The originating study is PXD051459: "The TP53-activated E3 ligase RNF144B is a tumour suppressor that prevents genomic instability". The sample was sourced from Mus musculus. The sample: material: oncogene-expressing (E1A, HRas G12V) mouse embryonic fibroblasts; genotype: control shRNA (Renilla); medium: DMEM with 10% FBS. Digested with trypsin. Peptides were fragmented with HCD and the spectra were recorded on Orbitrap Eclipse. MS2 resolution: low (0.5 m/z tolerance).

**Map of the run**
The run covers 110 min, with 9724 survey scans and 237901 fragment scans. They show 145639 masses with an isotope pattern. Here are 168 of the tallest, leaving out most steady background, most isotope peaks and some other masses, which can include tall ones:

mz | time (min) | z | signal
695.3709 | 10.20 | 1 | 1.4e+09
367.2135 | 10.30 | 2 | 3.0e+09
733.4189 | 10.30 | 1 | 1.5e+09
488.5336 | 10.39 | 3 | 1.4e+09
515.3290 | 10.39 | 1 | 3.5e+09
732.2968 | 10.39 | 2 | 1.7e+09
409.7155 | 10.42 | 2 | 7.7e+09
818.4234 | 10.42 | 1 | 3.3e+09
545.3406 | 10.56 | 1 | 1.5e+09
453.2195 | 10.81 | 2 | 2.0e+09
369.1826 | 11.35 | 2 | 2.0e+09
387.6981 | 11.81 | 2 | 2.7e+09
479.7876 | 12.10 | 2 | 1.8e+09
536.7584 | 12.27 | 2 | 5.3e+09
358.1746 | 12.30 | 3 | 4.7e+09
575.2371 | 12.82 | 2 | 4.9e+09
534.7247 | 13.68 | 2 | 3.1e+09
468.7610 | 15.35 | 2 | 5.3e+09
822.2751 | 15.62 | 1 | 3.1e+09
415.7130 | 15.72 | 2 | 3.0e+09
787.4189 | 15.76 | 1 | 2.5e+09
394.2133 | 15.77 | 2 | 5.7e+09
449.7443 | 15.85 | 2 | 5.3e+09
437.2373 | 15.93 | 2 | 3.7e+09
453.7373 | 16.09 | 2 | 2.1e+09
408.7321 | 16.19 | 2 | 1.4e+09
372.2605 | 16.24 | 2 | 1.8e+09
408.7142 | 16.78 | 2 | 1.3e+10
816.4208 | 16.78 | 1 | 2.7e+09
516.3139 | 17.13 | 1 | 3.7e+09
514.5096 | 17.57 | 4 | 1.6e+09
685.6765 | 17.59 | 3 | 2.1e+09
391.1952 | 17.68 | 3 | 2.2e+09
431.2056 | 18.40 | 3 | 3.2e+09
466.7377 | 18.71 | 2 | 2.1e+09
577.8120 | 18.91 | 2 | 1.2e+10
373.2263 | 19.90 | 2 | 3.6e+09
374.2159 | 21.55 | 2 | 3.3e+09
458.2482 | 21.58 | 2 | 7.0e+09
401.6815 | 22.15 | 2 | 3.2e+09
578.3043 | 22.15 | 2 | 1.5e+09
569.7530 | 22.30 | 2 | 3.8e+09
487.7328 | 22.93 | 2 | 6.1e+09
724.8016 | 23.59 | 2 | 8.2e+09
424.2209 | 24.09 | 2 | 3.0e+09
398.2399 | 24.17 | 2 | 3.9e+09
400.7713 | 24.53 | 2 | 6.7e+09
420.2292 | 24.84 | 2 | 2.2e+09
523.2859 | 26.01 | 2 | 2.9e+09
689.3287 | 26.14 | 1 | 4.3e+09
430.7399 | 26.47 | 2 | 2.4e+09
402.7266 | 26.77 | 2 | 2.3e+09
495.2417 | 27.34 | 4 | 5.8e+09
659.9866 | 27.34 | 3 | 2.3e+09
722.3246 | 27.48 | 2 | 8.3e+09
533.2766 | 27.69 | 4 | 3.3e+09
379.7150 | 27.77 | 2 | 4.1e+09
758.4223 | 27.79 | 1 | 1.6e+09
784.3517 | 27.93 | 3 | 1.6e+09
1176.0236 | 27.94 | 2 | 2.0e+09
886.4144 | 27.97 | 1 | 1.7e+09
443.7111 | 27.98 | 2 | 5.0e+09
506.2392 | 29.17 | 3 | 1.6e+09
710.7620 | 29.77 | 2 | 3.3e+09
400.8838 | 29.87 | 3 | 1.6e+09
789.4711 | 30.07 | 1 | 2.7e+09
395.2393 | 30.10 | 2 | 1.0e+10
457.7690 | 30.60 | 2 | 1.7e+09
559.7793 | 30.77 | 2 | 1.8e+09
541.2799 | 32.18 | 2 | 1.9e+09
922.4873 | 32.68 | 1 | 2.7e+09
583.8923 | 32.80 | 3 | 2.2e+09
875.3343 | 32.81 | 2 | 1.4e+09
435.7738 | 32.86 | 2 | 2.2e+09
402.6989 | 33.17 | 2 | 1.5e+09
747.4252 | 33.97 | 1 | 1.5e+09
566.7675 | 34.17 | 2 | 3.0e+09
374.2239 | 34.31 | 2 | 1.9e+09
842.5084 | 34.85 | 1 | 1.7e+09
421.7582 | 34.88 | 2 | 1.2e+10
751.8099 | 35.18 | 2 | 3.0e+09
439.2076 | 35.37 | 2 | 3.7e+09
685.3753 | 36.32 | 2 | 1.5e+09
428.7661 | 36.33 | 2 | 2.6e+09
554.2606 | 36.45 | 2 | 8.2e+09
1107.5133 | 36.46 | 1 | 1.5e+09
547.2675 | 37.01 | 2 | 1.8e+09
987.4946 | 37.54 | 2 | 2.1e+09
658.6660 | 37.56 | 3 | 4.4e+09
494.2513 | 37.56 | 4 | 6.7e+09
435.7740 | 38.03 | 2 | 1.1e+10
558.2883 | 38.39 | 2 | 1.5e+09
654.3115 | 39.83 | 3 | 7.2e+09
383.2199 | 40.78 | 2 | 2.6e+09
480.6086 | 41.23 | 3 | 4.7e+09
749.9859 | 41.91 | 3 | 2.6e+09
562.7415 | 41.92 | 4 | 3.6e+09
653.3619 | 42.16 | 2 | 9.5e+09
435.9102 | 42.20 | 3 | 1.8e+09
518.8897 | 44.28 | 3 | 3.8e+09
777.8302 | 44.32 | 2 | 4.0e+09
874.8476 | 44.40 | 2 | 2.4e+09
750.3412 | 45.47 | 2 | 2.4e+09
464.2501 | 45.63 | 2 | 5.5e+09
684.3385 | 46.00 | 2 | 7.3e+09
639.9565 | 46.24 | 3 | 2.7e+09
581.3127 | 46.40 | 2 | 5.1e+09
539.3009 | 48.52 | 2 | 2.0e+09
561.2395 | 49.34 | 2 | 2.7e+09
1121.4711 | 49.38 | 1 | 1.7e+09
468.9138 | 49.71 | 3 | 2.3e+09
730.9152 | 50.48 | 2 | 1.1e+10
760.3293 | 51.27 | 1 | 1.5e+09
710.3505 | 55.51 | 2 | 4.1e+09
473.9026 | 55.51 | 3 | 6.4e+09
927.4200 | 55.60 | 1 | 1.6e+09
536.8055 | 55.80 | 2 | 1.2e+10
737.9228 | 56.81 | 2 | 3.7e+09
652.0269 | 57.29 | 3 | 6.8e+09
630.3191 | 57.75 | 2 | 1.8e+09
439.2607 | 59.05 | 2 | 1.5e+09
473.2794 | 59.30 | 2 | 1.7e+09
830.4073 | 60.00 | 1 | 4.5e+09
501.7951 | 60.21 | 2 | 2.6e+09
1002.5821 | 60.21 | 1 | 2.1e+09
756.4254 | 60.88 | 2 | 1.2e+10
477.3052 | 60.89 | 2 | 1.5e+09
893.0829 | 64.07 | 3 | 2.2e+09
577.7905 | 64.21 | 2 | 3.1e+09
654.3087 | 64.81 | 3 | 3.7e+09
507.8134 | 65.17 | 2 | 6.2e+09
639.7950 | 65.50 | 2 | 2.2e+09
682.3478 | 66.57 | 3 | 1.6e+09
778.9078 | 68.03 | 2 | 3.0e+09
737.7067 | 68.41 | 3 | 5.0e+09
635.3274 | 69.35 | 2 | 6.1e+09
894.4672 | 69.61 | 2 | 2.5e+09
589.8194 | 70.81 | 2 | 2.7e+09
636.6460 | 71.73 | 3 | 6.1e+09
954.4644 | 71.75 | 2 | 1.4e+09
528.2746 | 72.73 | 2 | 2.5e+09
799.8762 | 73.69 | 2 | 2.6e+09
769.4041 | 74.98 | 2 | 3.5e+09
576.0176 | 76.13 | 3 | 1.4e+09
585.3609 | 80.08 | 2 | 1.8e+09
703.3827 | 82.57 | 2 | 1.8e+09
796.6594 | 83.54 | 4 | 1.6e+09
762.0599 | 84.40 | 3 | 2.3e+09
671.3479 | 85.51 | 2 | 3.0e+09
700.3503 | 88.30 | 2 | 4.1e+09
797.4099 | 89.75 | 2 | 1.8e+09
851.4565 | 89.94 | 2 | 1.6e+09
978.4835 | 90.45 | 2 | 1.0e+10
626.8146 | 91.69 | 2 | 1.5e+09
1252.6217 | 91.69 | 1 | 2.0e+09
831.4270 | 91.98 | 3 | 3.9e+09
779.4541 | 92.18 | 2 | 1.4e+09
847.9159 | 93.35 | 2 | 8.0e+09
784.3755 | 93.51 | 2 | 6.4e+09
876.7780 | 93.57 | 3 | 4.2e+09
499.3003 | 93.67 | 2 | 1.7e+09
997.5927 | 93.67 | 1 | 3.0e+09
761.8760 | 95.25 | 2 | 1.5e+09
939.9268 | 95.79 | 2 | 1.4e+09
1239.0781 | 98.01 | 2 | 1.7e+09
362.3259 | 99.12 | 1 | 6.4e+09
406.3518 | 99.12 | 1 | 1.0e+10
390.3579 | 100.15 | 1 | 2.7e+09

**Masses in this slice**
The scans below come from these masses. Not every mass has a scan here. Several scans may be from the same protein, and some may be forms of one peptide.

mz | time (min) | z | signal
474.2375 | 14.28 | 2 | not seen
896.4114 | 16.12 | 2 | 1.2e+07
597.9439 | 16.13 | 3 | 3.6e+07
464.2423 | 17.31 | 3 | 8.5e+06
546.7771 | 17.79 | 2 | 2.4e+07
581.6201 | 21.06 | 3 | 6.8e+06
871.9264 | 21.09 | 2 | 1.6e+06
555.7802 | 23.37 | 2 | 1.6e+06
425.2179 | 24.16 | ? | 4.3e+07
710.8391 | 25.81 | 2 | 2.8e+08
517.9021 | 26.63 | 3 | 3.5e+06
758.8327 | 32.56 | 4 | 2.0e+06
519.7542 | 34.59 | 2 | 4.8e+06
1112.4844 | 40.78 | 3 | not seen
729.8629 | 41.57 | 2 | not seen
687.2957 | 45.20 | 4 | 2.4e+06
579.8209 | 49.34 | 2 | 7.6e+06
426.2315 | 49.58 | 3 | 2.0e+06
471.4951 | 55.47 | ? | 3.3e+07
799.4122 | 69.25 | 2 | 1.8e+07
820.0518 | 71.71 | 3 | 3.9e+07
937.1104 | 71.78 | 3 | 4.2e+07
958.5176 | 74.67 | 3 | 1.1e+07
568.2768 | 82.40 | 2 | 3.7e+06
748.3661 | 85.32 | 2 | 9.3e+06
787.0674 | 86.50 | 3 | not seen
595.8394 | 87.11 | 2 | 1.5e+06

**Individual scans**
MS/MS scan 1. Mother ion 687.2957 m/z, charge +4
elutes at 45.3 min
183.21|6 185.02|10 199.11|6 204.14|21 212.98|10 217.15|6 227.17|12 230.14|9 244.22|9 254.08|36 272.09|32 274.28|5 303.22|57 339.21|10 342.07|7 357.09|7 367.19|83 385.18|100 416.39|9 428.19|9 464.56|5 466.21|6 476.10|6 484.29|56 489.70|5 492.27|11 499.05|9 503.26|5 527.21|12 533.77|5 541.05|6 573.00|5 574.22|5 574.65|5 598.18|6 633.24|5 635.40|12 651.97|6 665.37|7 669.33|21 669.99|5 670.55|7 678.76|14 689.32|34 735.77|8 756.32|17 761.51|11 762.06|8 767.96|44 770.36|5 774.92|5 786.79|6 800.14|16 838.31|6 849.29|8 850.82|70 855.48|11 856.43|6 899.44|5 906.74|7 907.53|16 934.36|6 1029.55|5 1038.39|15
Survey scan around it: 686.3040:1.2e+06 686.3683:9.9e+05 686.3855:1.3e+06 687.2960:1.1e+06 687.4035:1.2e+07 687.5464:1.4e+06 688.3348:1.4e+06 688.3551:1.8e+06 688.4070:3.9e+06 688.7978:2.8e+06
Fragment assignments: y4 (492.27), y7 +PEH (855.48), y11++ (678.76), y13++ +DQ (800.14), y14++ +T (850.82), y17++ +DFL (1038.39), y19+++ +PE (767.96), b2 +ND (230.14), b5++ +DTP (272.09), b8 +EDF (934.36), y7-NH3 (838.31), y11-H2O++ (669.33), b2-NH3 (212.98), b4-H2O or y7++ (428.19), y7 iso1 (856.43)
Proposed peptide: NDDTPEDFLTDQQDEKPEHSEEK
Estimated probability: 0.99

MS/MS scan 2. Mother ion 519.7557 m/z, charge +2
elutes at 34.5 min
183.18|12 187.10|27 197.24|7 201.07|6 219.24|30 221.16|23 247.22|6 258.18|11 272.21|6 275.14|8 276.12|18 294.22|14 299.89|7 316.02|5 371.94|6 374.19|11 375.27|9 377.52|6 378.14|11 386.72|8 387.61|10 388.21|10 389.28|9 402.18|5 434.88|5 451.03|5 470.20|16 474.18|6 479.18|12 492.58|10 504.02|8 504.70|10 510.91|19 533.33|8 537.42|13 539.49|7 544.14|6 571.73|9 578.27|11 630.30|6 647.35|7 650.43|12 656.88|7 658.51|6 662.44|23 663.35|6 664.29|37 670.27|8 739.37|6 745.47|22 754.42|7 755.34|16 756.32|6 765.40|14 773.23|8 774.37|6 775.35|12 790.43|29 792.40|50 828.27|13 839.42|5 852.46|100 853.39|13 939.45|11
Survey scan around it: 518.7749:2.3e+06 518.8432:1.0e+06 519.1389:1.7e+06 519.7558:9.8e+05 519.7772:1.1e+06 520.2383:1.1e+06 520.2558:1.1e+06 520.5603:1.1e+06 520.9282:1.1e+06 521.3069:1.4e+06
Fragment assignments: y2 +TR (276.12), y5 +C(+57.02)DL (664.29), y6 +Q (792.40), y7 +F (939.45), y7++ (470.20), b2 +VF (247.22), b5 +QC(+57.02)D (650.43), y2-H2O (258.18), y5-NH3 (647.35), y6-NH3 (775.35), b6-H2O (745.47), a2 (219.24), prec-H2O++ (510.91)
Proposed peptide: VFQC(+57.02)DLTR
Estimated probability: 0.99

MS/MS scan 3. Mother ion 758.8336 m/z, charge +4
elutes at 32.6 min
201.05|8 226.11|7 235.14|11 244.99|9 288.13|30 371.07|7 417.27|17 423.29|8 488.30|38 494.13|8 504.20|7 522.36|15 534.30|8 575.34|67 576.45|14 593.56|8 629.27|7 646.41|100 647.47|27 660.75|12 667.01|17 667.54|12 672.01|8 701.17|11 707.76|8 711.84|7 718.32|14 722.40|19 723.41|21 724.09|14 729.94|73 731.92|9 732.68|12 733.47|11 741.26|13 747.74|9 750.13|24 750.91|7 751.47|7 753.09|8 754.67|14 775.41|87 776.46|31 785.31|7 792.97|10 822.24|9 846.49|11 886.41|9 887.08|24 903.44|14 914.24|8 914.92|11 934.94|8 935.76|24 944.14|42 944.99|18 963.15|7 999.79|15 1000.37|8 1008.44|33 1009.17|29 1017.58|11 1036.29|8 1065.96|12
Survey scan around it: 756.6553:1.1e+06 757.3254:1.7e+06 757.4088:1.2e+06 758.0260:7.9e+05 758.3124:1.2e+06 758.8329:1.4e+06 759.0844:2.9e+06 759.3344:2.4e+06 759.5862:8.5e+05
Fragment assignments: y2 +LR (288.13), y3 +E (417.27), y4 +A (488.30), y5 +S (575.34), y6 +A (646.41), y7 +E (775.41), y8 +A (846.49), y9 +G (903.44), y10 +N (1017.58), b4 (423.29), b5 +V (522.36), b7 +AE (722.40), b15++ (822.24), b17++ +QD (944.14), b18++ +E (1008.44), b20+++ +NG (729.94), y6-NH3 (629.27), b5-H2O (504.20), b17-H2O++ (934.94), prec-H2O++++ (754.67), y5 iso1 (576.45), y6 iso1 (647.47), y7 iso1 (776.46)
Proposed peptide: STPHVAEPAENEHDEQDENGAEASAELR
Estimated probability: 0.99

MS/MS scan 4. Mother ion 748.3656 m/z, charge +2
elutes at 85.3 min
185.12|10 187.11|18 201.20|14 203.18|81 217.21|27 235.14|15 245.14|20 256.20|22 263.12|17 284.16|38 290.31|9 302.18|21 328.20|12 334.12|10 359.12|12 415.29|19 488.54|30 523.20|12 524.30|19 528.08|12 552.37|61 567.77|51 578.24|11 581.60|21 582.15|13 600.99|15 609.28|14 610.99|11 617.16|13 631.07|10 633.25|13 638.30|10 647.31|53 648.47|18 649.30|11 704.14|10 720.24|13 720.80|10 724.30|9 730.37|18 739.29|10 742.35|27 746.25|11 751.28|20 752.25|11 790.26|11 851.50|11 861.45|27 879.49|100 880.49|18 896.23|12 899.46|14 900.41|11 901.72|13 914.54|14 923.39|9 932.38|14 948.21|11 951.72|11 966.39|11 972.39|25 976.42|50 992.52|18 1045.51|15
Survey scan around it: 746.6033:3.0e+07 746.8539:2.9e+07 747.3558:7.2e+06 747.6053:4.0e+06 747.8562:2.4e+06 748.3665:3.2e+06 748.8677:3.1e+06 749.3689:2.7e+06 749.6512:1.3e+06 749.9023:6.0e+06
Fragment assignments: y2 +LA (203.18), y3 +M (334.12), y6 +EPW (746.25), b2 +SV (187.11), b3 +D (302.18), b4 +L (415.29), b5 +H (552.37), b8 +PTE (879.49), b9 +P (976.42), b11++ +WM (647.31), y2-H2O (185.12), b3-H2O (284.16), b8-H2O (861.45), a5 (524.30), a8 (851.50), prec-H2O++ (739.29), b8 iso1 (880.49)
Proposed peptide: SVDLHPTEPWMLA
Estimated probability: 0.99

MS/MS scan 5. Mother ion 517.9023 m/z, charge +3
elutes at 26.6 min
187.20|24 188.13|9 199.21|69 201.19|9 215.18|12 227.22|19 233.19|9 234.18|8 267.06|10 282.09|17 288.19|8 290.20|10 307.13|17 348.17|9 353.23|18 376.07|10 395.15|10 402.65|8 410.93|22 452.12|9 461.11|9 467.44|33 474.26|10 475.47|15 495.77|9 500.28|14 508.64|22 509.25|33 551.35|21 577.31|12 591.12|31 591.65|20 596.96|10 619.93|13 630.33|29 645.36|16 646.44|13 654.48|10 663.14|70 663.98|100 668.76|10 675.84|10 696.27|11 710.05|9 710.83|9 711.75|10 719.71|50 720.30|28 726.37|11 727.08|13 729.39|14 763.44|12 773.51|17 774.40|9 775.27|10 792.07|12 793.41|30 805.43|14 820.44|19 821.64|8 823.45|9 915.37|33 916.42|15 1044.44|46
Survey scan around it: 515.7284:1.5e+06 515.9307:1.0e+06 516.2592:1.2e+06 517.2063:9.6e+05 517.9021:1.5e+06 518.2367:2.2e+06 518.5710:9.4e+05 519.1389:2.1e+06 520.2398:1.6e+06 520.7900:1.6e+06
Fragment assignments: y2 +C(+57.02)K (307.13), y3 +C(+57.02) (467.44), y4 +Y (630.33), y5 +V (729.39), y7 +GE (915.37), y8 +E (1044.44), y9++ +H (591.12), y10++ +G (619.93), y11++ +S (663.14), y12++ +L (719.71), b2 +LL (227.22), b8 (823.45), y2-NH3 (290.20), b4-H2O (353.23), a2 (199.21), y7 iso1 (916.42)
Proposed peptide: LLSGHEGEVYC(+57.02)C(+57.02)K
Estimated probability: 0.99

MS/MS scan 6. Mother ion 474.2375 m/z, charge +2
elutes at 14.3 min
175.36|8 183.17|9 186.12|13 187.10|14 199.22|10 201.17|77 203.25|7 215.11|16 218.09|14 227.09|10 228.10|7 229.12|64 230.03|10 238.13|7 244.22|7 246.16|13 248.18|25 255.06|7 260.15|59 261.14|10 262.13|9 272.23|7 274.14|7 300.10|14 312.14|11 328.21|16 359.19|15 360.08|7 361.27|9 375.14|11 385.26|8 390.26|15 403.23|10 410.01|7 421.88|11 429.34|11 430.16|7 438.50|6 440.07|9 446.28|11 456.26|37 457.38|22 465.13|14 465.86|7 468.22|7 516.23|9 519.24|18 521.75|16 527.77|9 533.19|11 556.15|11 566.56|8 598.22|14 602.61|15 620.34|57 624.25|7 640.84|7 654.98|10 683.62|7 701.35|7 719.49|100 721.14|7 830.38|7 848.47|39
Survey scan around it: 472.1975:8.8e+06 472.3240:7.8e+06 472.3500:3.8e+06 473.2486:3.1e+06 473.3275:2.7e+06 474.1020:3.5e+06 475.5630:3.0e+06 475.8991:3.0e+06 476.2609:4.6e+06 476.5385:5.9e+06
Fragment assignments: y2 +AK (218.09), y4 +GD (390.26), y5 +E (519.24), y5++ (260.15), y6 +T (620.34), y7 +V (719.49), y8 +E (848.47), b2 +VE (229.12), b3 +V (328.21), b4 +T (429.34), y7-H2O (701.35), y8-H2O (830.38), a2 (201.17), prec-H2O++ (465.13)
Proposed peptide: VEVTEGDAK
Estimated probability: 0.99

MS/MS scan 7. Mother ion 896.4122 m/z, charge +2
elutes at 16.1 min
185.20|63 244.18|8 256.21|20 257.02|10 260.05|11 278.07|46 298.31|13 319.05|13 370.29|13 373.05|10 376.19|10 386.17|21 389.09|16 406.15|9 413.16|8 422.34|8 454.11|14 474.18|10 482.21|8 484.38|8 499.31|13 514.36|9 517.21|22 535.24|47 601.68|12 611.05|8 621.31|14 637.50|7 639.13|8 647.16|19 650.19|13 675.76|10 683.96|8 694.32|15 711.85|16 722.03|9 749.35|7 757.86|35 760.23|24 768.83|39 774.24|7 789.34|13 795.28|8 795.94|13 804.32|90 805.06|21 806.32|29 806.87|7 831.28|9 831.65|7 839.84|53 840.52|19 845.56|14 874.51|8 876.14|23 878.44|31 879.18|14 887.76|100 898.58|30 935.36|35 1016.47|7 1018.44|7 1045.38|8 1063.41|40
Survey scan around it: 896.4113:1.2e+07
Fragment assignments: y2 +MK (278.07), y3 +Q (406.15), y4 +E (535.24), y5 +D (650.19), y6 +R (806.32), y7 +E (935.36), y8 +Q (1063.41), y11++ +EET (711.85), y12++ +N (768.83), y13++ +A (804.32), y14++ +A (839.84), b2 +IA (185.20), b3 +A (256.21), b4 +N (370.29), b5 +E (499.31), b13++ (757.86), y2-H2O (260.05), y3-NH3 (389.09), y4-H2O (517.21), y6-NH3 (789.34), y8-H2O (1045.38), b5-NH3 (482.21), prec-H2O++ (887.76)
Proposed peptide: IAANEETQERDEQMK
Estimated probability: 0.99

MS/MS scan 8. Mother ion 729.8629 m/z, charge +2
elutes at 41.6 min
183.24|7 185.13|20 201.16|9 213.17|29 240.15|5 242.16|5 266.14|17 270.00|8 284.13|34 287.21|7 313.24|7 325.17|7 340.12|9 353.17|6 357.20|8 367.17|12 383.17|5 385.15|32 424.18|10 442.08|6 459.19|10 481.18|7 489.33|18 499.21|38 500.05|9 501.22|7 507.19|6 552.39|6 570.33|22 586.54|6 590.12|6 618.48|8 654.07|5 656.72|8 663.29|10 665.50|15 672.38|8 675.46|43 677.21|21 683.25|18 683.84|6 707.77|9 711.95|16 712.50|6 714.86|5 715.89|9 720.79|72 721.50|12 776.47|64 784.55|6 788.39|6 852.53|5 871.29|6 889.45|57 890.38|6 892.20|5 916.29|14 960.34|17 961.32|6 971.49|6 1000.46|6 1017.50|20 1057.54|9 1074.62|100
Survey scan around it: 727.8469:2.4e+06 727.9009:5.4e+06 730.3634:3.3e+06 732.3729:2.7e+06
Fragment assignments: y3 +LPR (385.15), y6 +EAS (672.38), y10 (1057.54), b6 (489.33), b10 (916.29), b12 +AS (1074.62), y3-H2O (367.17), b7-H2O (570.33), prec-H2O++ (720.79)
Proposed peptide: ADGGTSVQAEASLPR
Estimated probability: 0.95

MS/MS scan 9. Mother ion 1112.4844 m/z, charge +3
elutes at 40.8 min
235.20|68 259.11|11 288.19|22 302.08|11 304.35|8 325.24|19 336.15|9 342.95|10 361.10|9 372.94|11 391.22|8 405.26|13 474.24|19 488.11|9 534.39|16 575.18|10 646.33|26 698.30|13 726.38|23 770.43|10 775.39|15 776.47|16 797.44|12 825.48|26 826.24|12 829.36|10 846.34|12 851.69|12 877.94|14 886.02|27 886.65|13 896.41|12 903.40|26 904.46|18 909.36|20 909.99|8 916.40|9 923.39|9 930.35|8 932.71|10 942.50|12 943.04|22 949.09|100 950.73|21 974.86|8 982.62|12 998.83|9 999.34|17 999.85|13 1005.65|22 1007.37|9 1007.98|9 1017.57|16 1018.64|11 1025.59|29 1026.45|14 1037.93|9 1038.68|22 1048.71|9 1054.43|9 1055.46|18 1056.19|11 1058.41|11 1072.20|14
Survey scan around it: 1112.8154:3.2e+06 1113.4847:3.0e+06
Against scan 3, the neutral mass is about 303.13 Da heavier. Recurring here: that scan's y2, y6, y7, y8, y9 and y10. Moved by the same mass: scan 3's b4 to 726.38 (b7 here), b5 to 825.48 (b8 here), b7 to 1025.59 (b10 here).
Fragment assignments: y2 +LR (288.19), y6 (646.33), y7 +E (775.39), y8 +A (846.34), y9 +G (903.40), y10 +N (1017.57), y16++ (886.02), y19++ +ENE (1072.20), y26+++ (949.09), b3 +TAM (304.35), b4 +S (391.22), b7 +TPH (726.38), b8 +V (825.48), b9 +A (896.41), b10 +E (1025.59), b17++ (909.36), b19++ +EQ (1037.93), b5-H2O (474.24), a7 (698.30), a8 (797.44), y9 iso1 (904.46), y10 iso1 (1018.64), b10 iso1 (1026.45)
Proposed peptide: TAMSTPHVAEPAENEHDEQDENGAEASAELR
Estimated probability: 0.99

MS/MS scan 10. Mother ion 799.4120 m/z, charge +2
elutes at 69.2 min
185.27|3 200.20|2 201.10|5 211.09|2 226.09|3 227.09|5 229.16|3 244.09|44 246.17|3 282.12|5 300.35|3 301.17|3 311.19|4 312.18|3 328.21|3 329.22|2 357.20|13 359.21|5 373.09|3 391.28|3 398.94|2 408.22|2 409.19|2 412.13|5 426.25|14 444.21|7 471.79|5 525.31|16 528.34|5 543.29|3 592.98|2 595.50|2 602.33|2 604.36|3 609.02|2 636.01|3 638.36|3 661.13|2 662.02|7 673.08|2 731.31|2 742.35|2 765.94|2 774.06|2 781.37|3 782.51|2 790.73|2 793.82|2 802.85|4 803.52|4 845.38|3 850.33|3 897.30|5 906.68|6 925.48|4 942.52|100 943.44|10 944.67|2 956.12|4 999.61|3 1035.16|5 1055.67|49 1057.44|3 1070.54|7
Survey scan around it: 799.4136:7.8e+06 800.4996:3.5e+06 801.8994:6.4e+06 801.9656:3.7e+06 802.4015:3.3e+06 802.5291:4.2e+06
Fragment assignments: y2 +AR (246.17), y3 +L (359.21), y5 +QD (602.33), y6 +E (731.31), y7 +N (845.38), y8 +P (942.52), y8++ (471.79), y9 +L (1055.67), b2 +DQ (244.09), b3 +I (357.20), b4 +S (444.21), b5 +V (543.29), y2-NH3 (229.16), y8-NH3 (925.48), b2-H2O (226.09), b2-NH3 (227.09), b4-H2O (426.25), b5-H2O (525.31), b6-H2O (638.36), y8 iso1 (943.44)
Proposed peptide: DQISVLPNEQDLAR
Estimated probability: 0.99

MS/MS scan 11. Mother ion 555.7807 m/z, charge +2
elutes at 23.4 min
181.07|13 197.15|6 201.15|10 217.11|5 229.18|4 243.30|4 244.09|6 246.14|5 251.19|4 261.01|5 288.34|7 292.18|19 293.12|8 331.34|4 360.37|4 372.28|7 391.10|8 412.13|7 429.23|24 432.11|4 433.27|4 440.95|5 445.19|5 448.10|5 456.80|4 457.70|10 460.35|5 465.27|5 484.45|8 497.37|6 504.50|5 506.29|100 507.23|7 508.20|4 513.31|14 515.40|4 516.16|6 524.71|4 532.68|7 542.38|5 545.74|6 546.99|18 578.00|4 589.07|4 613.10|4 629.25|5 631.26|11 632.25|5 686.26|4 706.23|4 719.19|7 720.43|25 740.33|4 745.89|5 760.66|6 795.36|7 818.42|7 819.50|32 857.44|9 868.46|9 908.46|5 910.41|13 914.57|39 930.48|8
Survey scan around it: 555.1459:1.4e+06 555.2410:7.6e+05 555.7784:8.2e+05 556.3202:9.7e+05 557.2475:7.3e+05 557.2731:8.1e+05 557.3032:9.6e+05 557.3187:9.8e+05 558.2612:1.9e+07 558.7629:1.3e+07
Fragment assignments: y2 +AR (246.14), y4 +AQ (445.19), y5 +A (516.16), y6 +D (631.26), y8 +PE (857.44), y8++ (429.23), y9 +G (914.57), y9++ (457.70), y10++ +P (506.29), b2 +VP (197.15), y2-NH3 (229.18), prec-H2O++ (546.99), y6 iso1 (632.25)
Proposed peptide: VPGPEDAAQAR
Estimated probability: 0.99

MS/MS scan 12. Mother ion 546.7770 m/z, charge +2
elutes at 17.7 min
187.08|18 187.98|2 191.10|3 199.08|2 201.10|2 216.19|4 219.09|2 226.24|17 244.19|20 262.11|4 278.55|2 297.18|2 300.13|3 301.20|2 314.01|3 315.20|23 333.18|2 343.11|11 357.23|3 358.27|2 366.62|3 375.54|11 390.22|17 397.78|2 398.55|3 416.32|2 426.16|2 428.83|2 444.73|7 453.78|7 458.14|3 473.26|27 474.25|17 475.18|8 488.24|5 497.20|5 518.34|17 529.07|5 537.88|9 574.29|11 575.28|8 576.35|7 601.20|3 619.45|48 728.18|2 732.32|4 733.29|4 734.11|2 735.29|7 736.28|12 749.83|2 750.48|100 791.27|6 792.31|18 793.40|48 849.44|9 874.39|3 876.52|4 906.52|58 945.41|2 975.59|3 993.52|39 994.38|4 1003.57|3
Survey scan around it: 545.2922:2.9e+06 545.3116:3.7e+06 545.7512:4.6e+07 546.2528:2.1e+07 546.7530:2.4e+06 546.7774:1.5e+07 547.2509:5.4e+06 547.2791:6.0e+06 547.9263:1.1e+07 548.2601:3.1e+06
Fragment assignments: y2 +SR (262.11), y3 +A (333.18), y4 +G (390.22), y5 +Q (518.34), y6 +T (619.45), y7 +M (750.48), y8 +V (849.44), y9 +G (906.52), y9++ (453.78), y10 +S (993.52), b2 +VS (187.08), b3 +G (244.19), b4 +V (343.11), b6 +MT (575.28), y7-NH3 (733.29), y10-H2O (975.59), b3-H2O (226.24), a3 (216.19), a4 or y3-H2O (315.20), prec-H2O++ (537.88), y7-NH3 iso1 (734.11), y10 iso1 (994.38)
Proposed peptide: VSGVMTQGASR
Estimated probability: 0.99

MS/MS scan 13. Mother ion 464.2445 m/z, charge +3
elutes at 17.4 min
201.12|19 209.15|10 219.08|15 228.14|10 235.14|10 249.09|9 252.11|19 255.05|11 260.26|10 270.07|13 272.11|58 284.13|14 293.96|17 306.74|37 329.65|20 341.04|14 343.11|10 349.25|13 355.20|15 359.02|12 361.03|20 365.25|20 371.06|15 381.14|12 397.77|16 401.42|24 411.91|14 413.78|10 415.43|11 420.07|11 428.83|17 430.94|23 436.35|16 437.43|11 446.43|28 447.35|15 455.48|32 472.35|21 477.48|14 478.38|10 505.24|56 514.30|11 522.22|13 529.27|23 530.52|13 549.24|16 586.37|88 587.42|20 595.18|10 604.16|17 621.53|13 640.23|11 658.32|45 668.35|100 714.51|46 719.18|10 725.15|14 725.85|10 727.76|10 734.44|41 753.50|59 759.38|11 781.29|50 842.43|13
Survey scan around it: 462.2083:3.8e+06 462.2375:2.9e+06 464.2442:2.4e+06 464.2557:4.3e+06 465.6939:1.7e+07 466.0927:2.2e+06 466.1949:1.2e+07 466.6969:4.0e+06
Fragment assignments: y2 +PR (272.11), y3 +E (401.42), y4 +A (472.35), y5 +G (529.27), y6 +G (586.37), y8 +GA (714.51), y9 +Q (842.43), y12++ +NHL (604.16), b4 (436.35), b5 +L (549.24), b7 +QG (734.44), y6 iso1 (587.42)
Proposed peptide: ALNHLQGAGGAEPR
Estimated probability: 0.99

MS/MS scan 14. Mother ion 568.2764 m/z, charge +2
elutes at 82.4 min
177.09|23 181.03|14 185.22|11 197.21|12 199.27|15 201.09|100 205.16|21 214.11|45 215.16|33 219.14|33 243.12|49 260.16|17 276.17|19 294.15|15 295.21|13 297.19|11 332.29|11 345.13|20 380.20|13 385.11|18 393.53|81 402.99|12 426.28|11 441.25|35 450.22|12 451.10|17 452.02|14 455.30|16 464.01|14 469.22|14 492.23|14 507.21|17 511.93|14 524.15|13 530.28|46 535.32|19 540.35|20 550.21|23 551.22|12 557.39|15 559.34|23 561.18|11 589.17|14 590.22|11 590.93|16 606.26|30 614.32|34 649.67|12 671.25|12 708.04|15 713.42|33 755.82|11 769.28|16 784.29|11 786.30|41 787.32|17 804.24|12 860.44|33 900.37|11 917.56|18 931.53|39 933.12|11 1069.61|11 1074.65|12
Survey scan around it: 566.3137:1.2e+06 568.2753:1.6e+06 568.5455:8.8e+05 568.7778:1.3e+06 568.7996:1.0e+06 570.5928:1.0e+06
Fragment assignments: y2 +EA (219.14), y3 +L (332.29), y5 +PT (530.28), b2 +VN (214.11), b3 +M (345.13), b4 +F (492.23), b5 +N (606.26), b8 +PTL (917.56), y2-H2O (201.09), b5-NH3 (589.17), b7-H2O (786.30), b8-NH3 (900.37), prec-H2O++ (559.34)
Proposed peptide: VNMFNPTLEA
Estimated probability: 0.99

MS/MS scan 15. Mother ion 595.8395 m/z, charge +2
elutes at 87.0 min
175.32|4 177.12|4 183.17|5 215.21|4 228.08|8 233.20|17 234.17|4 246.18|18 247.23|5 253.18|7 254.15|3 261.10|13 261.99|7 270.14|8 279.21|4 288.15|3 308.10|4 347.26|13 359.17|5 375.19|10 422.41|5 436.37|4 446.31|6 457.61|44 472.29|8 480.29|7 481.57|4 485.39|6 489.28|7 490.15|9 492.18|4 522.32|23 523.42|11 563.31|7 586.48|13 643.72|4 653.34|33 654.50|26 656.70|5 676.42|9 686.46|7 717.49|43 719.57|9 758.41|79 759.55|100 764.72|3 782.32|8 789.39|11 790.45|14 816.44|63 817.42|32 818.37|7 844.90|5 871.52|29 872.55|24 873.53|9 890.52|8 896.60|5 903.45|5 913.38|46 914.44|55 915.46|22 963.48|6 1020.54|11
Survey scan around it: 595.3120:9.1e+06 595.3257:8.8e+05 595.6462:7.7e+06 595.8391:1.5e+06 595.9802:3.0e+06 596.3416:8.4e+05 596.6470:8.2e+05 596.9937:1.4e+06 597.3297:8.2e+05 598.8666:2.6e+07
Fragment assignments: y2 +AR (246.18), y4 +IL (472.29), y5 +N (586.48), y6 +M (717.49), y7 +V (816.44), y8 +F (963.48), y9 +G (1020.54), b3 +LGG (228.08), b4 +F (375.19), a4 (347.26), a5 (446.31), y7 iso1 (817.42)
Proposed peptide: LGGFVMNILAR
Estimated probability: 0.99

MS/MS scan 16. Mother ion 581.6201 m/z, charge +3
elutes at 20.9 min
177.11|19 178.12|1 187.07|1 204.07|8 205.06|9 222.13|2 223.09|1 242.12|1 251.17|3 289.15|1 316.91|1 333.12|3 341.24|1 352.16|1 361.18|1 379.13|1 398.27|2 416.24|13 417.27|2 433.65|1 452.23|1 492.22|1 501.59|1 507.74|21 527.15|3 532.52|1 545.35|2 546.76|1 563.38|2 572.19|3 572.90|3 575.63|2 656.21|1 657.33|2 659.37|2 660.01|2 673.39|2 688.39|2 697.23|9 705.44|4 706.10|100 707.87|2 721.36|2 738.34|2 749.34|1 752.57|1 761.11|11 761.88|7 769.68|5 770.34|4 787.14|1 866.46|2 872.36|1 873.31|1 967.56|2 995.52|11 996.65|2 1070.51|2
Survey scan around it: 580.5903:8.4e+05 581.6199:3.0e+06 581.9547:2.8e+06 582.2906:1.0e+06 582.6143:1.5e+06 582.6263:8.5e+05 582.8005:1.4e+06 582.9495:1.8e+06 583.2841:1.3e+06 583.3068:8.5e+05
Fragment assignments: y2 +GK (204.07), y4 +PD (416.24), y5 +E (545.35), y12++ (657.33), y13++ +P (706.10), b2 +GF (205.06), b3 +Q (333.12), y14-H2O+++ (507.74), a2 (177.11), y13-H2O++ or y13-NH3++ (697.23), y4 iso1 (417.27)
Proposed peptide: GFQPSRPTAQQEPDGK
Estimated probability: 0.99

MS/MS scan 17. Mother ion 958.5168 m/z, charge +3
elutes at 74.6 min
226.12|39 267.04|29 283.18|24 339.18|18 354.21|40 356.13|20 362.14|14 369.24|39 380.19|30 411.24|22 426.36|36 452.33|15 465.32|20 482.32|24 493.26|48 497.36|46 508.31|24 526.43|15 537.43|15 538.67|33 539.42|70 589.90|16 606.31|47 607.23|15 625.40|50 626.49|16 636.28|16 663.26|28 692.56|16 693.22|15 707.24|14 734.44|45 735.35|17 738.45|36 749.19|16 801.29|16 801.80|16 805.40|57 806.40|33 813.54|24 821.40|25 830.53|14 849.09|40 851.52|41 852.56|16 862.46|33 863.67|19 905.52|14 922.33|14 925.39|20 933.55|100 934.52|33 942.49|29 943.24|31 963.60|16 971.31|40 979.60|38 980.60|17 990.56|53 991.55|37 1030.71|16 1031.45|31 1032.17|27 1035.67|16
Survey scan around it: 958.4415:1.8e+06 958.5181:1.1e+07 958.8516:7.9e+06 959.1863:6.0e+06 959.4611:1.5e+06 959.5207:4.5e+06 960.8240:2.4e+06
Fragment assignments: y3 +PPR (369.24), y4 +G (426.36), y5 +A (497.36), y6 +Q (625.40), y7 +L (738.45), y8 +L (851.52), y10 +GA (979.60), y16++ (801.80), y20++ (942.49), y21++ +G (971.31), b2 +HE (267.04), b3 +L (380.19), b4 +L (493.26), b5 +L (606.31), b6 +G (663.26), b7 +A (734.44), b8 +A (805.40), b9 +G (862.46), b10 +A (933.55), b11 +G (990.56), b18++ (813.54), b19++ +A (849.09), b3-H2O (362.14), a4 (465.32), y9-NH3 or a10 (905.52), b5 iso1 (607.23), y6 iso1 (626.49), b7 iso1 (735.35), b8 iso1 (806.40), y8 iso1 (852.56), b10 iso1 (934.52), y10 iso1 (980.60), b11 iso1 (991.55)
Proposed peptide: HELLLGAAGAGPGAGPQQATPGALLQAGPPR
Estimated probability: 0.99

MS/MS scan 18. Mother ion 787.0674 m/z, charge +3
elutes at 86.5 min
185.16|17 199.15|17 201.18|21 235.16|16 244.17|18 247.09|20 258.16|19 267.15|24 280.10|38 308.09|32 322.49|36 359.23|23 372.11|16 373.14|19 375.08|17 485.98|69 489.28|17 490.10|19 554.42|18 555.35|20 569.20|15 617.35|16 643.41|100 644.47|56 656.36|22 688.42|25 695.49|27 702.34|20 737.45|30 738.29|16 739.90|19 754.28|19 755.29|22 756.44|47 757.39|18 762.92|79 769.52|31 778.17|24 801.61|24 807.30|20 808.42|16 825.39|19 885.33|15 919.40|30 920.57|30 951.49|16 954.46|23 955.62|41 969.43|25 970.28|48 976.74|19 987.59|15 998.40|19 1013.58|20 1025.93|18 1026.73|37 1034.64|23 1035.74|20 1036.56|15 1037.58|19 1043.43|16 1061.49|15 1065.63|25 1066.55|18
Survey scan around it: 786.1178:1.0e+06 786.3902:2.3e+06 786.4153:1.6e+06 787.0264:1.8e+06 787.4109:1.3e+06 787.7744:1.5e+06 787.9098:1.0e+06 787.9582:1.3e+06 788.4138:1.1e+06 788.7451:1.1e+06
Fragment assignments: no ion series assigned
Proposed peptide: no reliable match

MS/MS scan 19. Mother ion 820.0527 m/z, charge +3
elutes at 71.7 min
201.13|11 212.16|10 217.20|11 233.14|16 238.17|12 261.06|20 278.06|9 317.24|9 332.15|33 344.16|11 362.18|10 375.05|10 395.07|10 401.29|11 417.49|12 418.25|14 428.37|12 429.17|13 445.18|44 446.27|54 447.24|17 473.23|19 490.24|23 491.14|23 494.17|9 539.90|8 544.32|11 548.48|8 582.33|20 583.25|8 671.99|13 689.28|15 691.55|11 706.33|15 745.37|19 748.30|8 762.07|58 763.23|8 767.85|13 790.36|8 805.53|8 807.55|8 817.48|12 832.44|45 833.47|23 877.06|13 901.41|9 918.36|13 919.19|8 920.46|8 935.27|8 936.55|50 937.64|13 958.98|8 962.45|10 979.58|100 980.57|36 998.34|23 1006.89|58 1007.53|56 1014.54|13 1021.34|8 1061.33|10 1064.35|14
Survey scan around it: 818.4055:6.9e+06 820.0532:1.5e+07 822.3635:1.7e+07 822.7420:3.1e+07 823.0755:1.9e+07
Fragment assignments: y3 +GLK (317.24), y4 +Q (445.18), y5 +H (582.33), y6 +Y (745.37), y7 +S (832.44), y8 +F (979.58), y8++ (490.24), y9++ +V (539.90), y13++ (762.07), y15++ +TE (877.06), y17++ +PY (1006.89), y18++ +N (1064.35), b3 +PAY (332.15), b4 +N (446.27), b6 +PY (706.33), b8 +TE (936.55), y8-NH3 (962.45), b4-NH3 (429.17), b6-NH3 (689.28), b7-NH3 (790.36), b8-H2O (918.36), a4 (418.25), b4 iso1 (447.24), y5 iso1 (583.25), y7 iso1 (833.47), b8-H2O iso1 (919.19), b8 iso1 (937.64), y8 iso1 (980.57)
Proposed peptide: PAYNPYTEPSMEVFSYHQGLK
Estimated probability: 0.99

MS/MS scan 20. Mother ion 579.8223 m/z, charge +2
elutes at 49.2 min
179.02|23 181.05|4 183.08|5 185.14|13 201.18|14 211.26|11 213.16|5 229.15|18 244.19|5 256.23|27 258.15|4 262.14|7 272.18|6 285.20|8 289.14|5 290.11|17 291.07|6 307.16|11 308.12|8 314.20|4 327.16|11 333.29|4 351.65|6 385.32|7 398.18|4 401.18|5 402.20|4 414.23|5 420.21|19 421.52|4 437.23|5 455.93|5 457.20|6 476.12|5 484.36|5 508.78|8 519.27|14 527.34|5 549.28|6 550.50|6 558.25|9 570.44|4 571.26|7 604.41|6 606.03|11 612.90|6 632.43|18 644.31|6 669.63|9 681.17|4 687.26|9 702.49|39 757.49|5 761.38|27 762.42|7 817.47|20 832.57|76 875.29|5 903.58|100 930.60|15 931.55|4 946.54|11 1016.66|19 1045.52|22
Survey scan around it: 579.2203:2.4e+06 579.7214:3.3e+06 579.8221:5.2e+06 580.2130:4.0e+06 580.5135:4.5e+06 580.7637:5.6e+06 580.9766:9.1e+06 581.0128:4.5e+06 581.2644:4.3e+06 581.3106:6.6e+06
Fragment assignments: y2 +DK (262.14), y3 +A (333.29), y4 +S (420.21), y5 +V (519.27), y6 +L (632.43), y7 +E (761.38), y8 +A (832.57), y9 +A (903.58), y10 +I (1016.66), b3 +AAI (256.23), b4 +A (327.16), b5 +A (398.18), b6 +E (527.34), y2-H2O (244.19), y7 iso1 (762.42)
Proposed peptide: AAIAAELVSADK
Estimated probability: 0.99

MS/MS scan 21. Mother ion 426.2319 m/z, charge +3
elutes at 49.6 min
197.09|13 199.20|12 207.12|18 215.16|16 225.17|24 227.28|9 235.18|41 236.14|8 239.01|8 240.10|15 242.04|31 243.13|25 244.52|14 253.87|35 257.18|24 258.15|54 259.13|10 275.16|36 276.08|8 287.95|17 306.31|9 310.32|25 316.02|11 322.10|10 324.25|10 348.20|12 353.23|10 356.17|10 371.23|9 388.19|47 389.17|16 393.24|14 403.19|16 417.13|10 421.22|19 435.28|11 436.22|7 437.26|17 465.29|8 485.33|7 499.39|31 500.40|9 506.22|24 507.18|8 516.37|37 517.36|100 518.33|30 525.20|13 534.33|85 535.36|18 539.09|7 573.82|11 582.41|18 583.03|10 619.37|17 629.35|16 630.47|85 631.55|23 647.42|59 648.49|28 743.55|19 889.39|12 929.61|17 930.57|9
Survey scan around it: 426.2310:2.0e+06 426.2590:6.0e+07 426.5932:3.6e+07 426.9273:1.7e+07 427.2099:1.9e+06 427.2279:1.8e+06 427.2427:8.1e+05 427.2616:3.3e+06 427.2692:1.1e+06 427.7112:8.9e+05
Fragment assignments: y3 +KLK (388.19), y4 +E (517.36), b2 +EK (258.15), b4 +EE (516.37), b5 +L (629.35), b7 +ME (889.39), b2-H2O (240.10), y3 iso1 (389.17), y4 iso1 (518.33)
Proposed peptide: EKEELMEKLK
Estimated probability: 0.99

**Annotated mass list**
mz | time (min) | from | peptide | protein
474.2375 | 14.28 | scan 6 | VEVTEGDAK | Phf3
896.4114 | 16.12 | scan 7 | IAANEETQERDEQMK | a variant or close relative of Nasp
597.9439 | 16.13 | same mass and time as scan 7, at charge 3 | IAANEETQERDEQMK | a variant or close relative of Nasp
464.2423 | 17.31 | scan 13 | ALNHLQGAGGAEPR | Mrfap1
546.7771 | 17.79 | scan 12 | VSGVMTQGASR | Mfge8
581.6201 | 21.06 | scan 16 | GFQPSRPTAQQEPDGK | Copb2
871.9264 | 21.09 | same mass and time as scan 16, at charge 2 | GFQPSRPTAQQEPDGK | Copb2
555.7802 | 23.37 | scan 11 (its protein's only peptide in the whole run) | VPGPEDAAQAR | Egln1 (rests on one peptide)
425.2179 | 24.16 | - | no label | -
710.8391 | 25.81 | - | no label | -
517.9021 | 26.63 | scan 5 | LLSGHEGEVYC(+57.02)C(+57.02)K | Snrnp40
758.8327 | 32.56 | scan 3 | STPHVAEPAENEHDEQDENGAEASAELR | Msn
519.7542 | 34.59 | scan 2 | VFQC(+57.02)DLTR | Mettl6
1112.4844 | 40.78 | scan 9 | TAMSTPHVAEPAENEHDEQDENGAEASAELR | Msn
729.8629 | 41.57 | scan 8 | ADGGTSVQAEASLPR | Prdm1
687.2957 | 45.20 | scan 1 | NDDTPEDFLTDQQDEKPEHSEEK | Surf2
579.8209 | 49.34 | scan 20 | AAIAAELVSADK | Nasp
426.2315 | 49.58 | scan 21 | EKEELMEKLK | Msn
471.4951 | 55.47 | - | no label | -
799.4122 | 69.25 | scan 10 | DQISVLPNEQDLAR | Spag9
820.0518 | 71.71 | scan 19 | PAYNPYTEPSMEVFSYHQGLK | Farsa
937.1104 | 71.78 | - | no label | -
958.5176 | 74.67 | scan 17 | HELLLGAAGAGPGAGPQQATPGALLQAGPPR | Snrnp40
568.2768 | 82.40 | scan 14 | VNMFNPTLEA | Mfge8
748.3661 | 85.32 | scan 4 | SVDLHPTEPWMLA | Copb2
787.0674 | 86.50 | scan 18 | no label | -
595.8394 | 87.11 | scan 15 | LGGFVMNILAR | Sympk

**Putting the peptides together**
- Scans 3, 9 and 21: 3 peptides of Moesin (Msn, P26041). These scans cover residues 343-352 and 465-495 of its 577 residues.
- Scans 4 and 16: 2 peptides of Coatomer subunit beta' (Copb2, O55029). These scans cover residues 20-32 and 841-856 of its 905 residues.
- Scans 5 and 17: 2 peptides of U5 small nuclear ribonucleoprotein 40 kDa protein (Snrnp40, Q6PE01). These scans cover residues 22-52 and 62-74 of its 358 residues.
- Scans 7 and 20: 2 peptides of Nuclear autoantigenic sperm protein (Nasp, Q99MD9) or of its close relatives.
- Scans 12 and 14: 2 peptides of Lactadherin (Mfge8, P21956). These scans cover residues 216-226 and 271-280 of its 463 residues.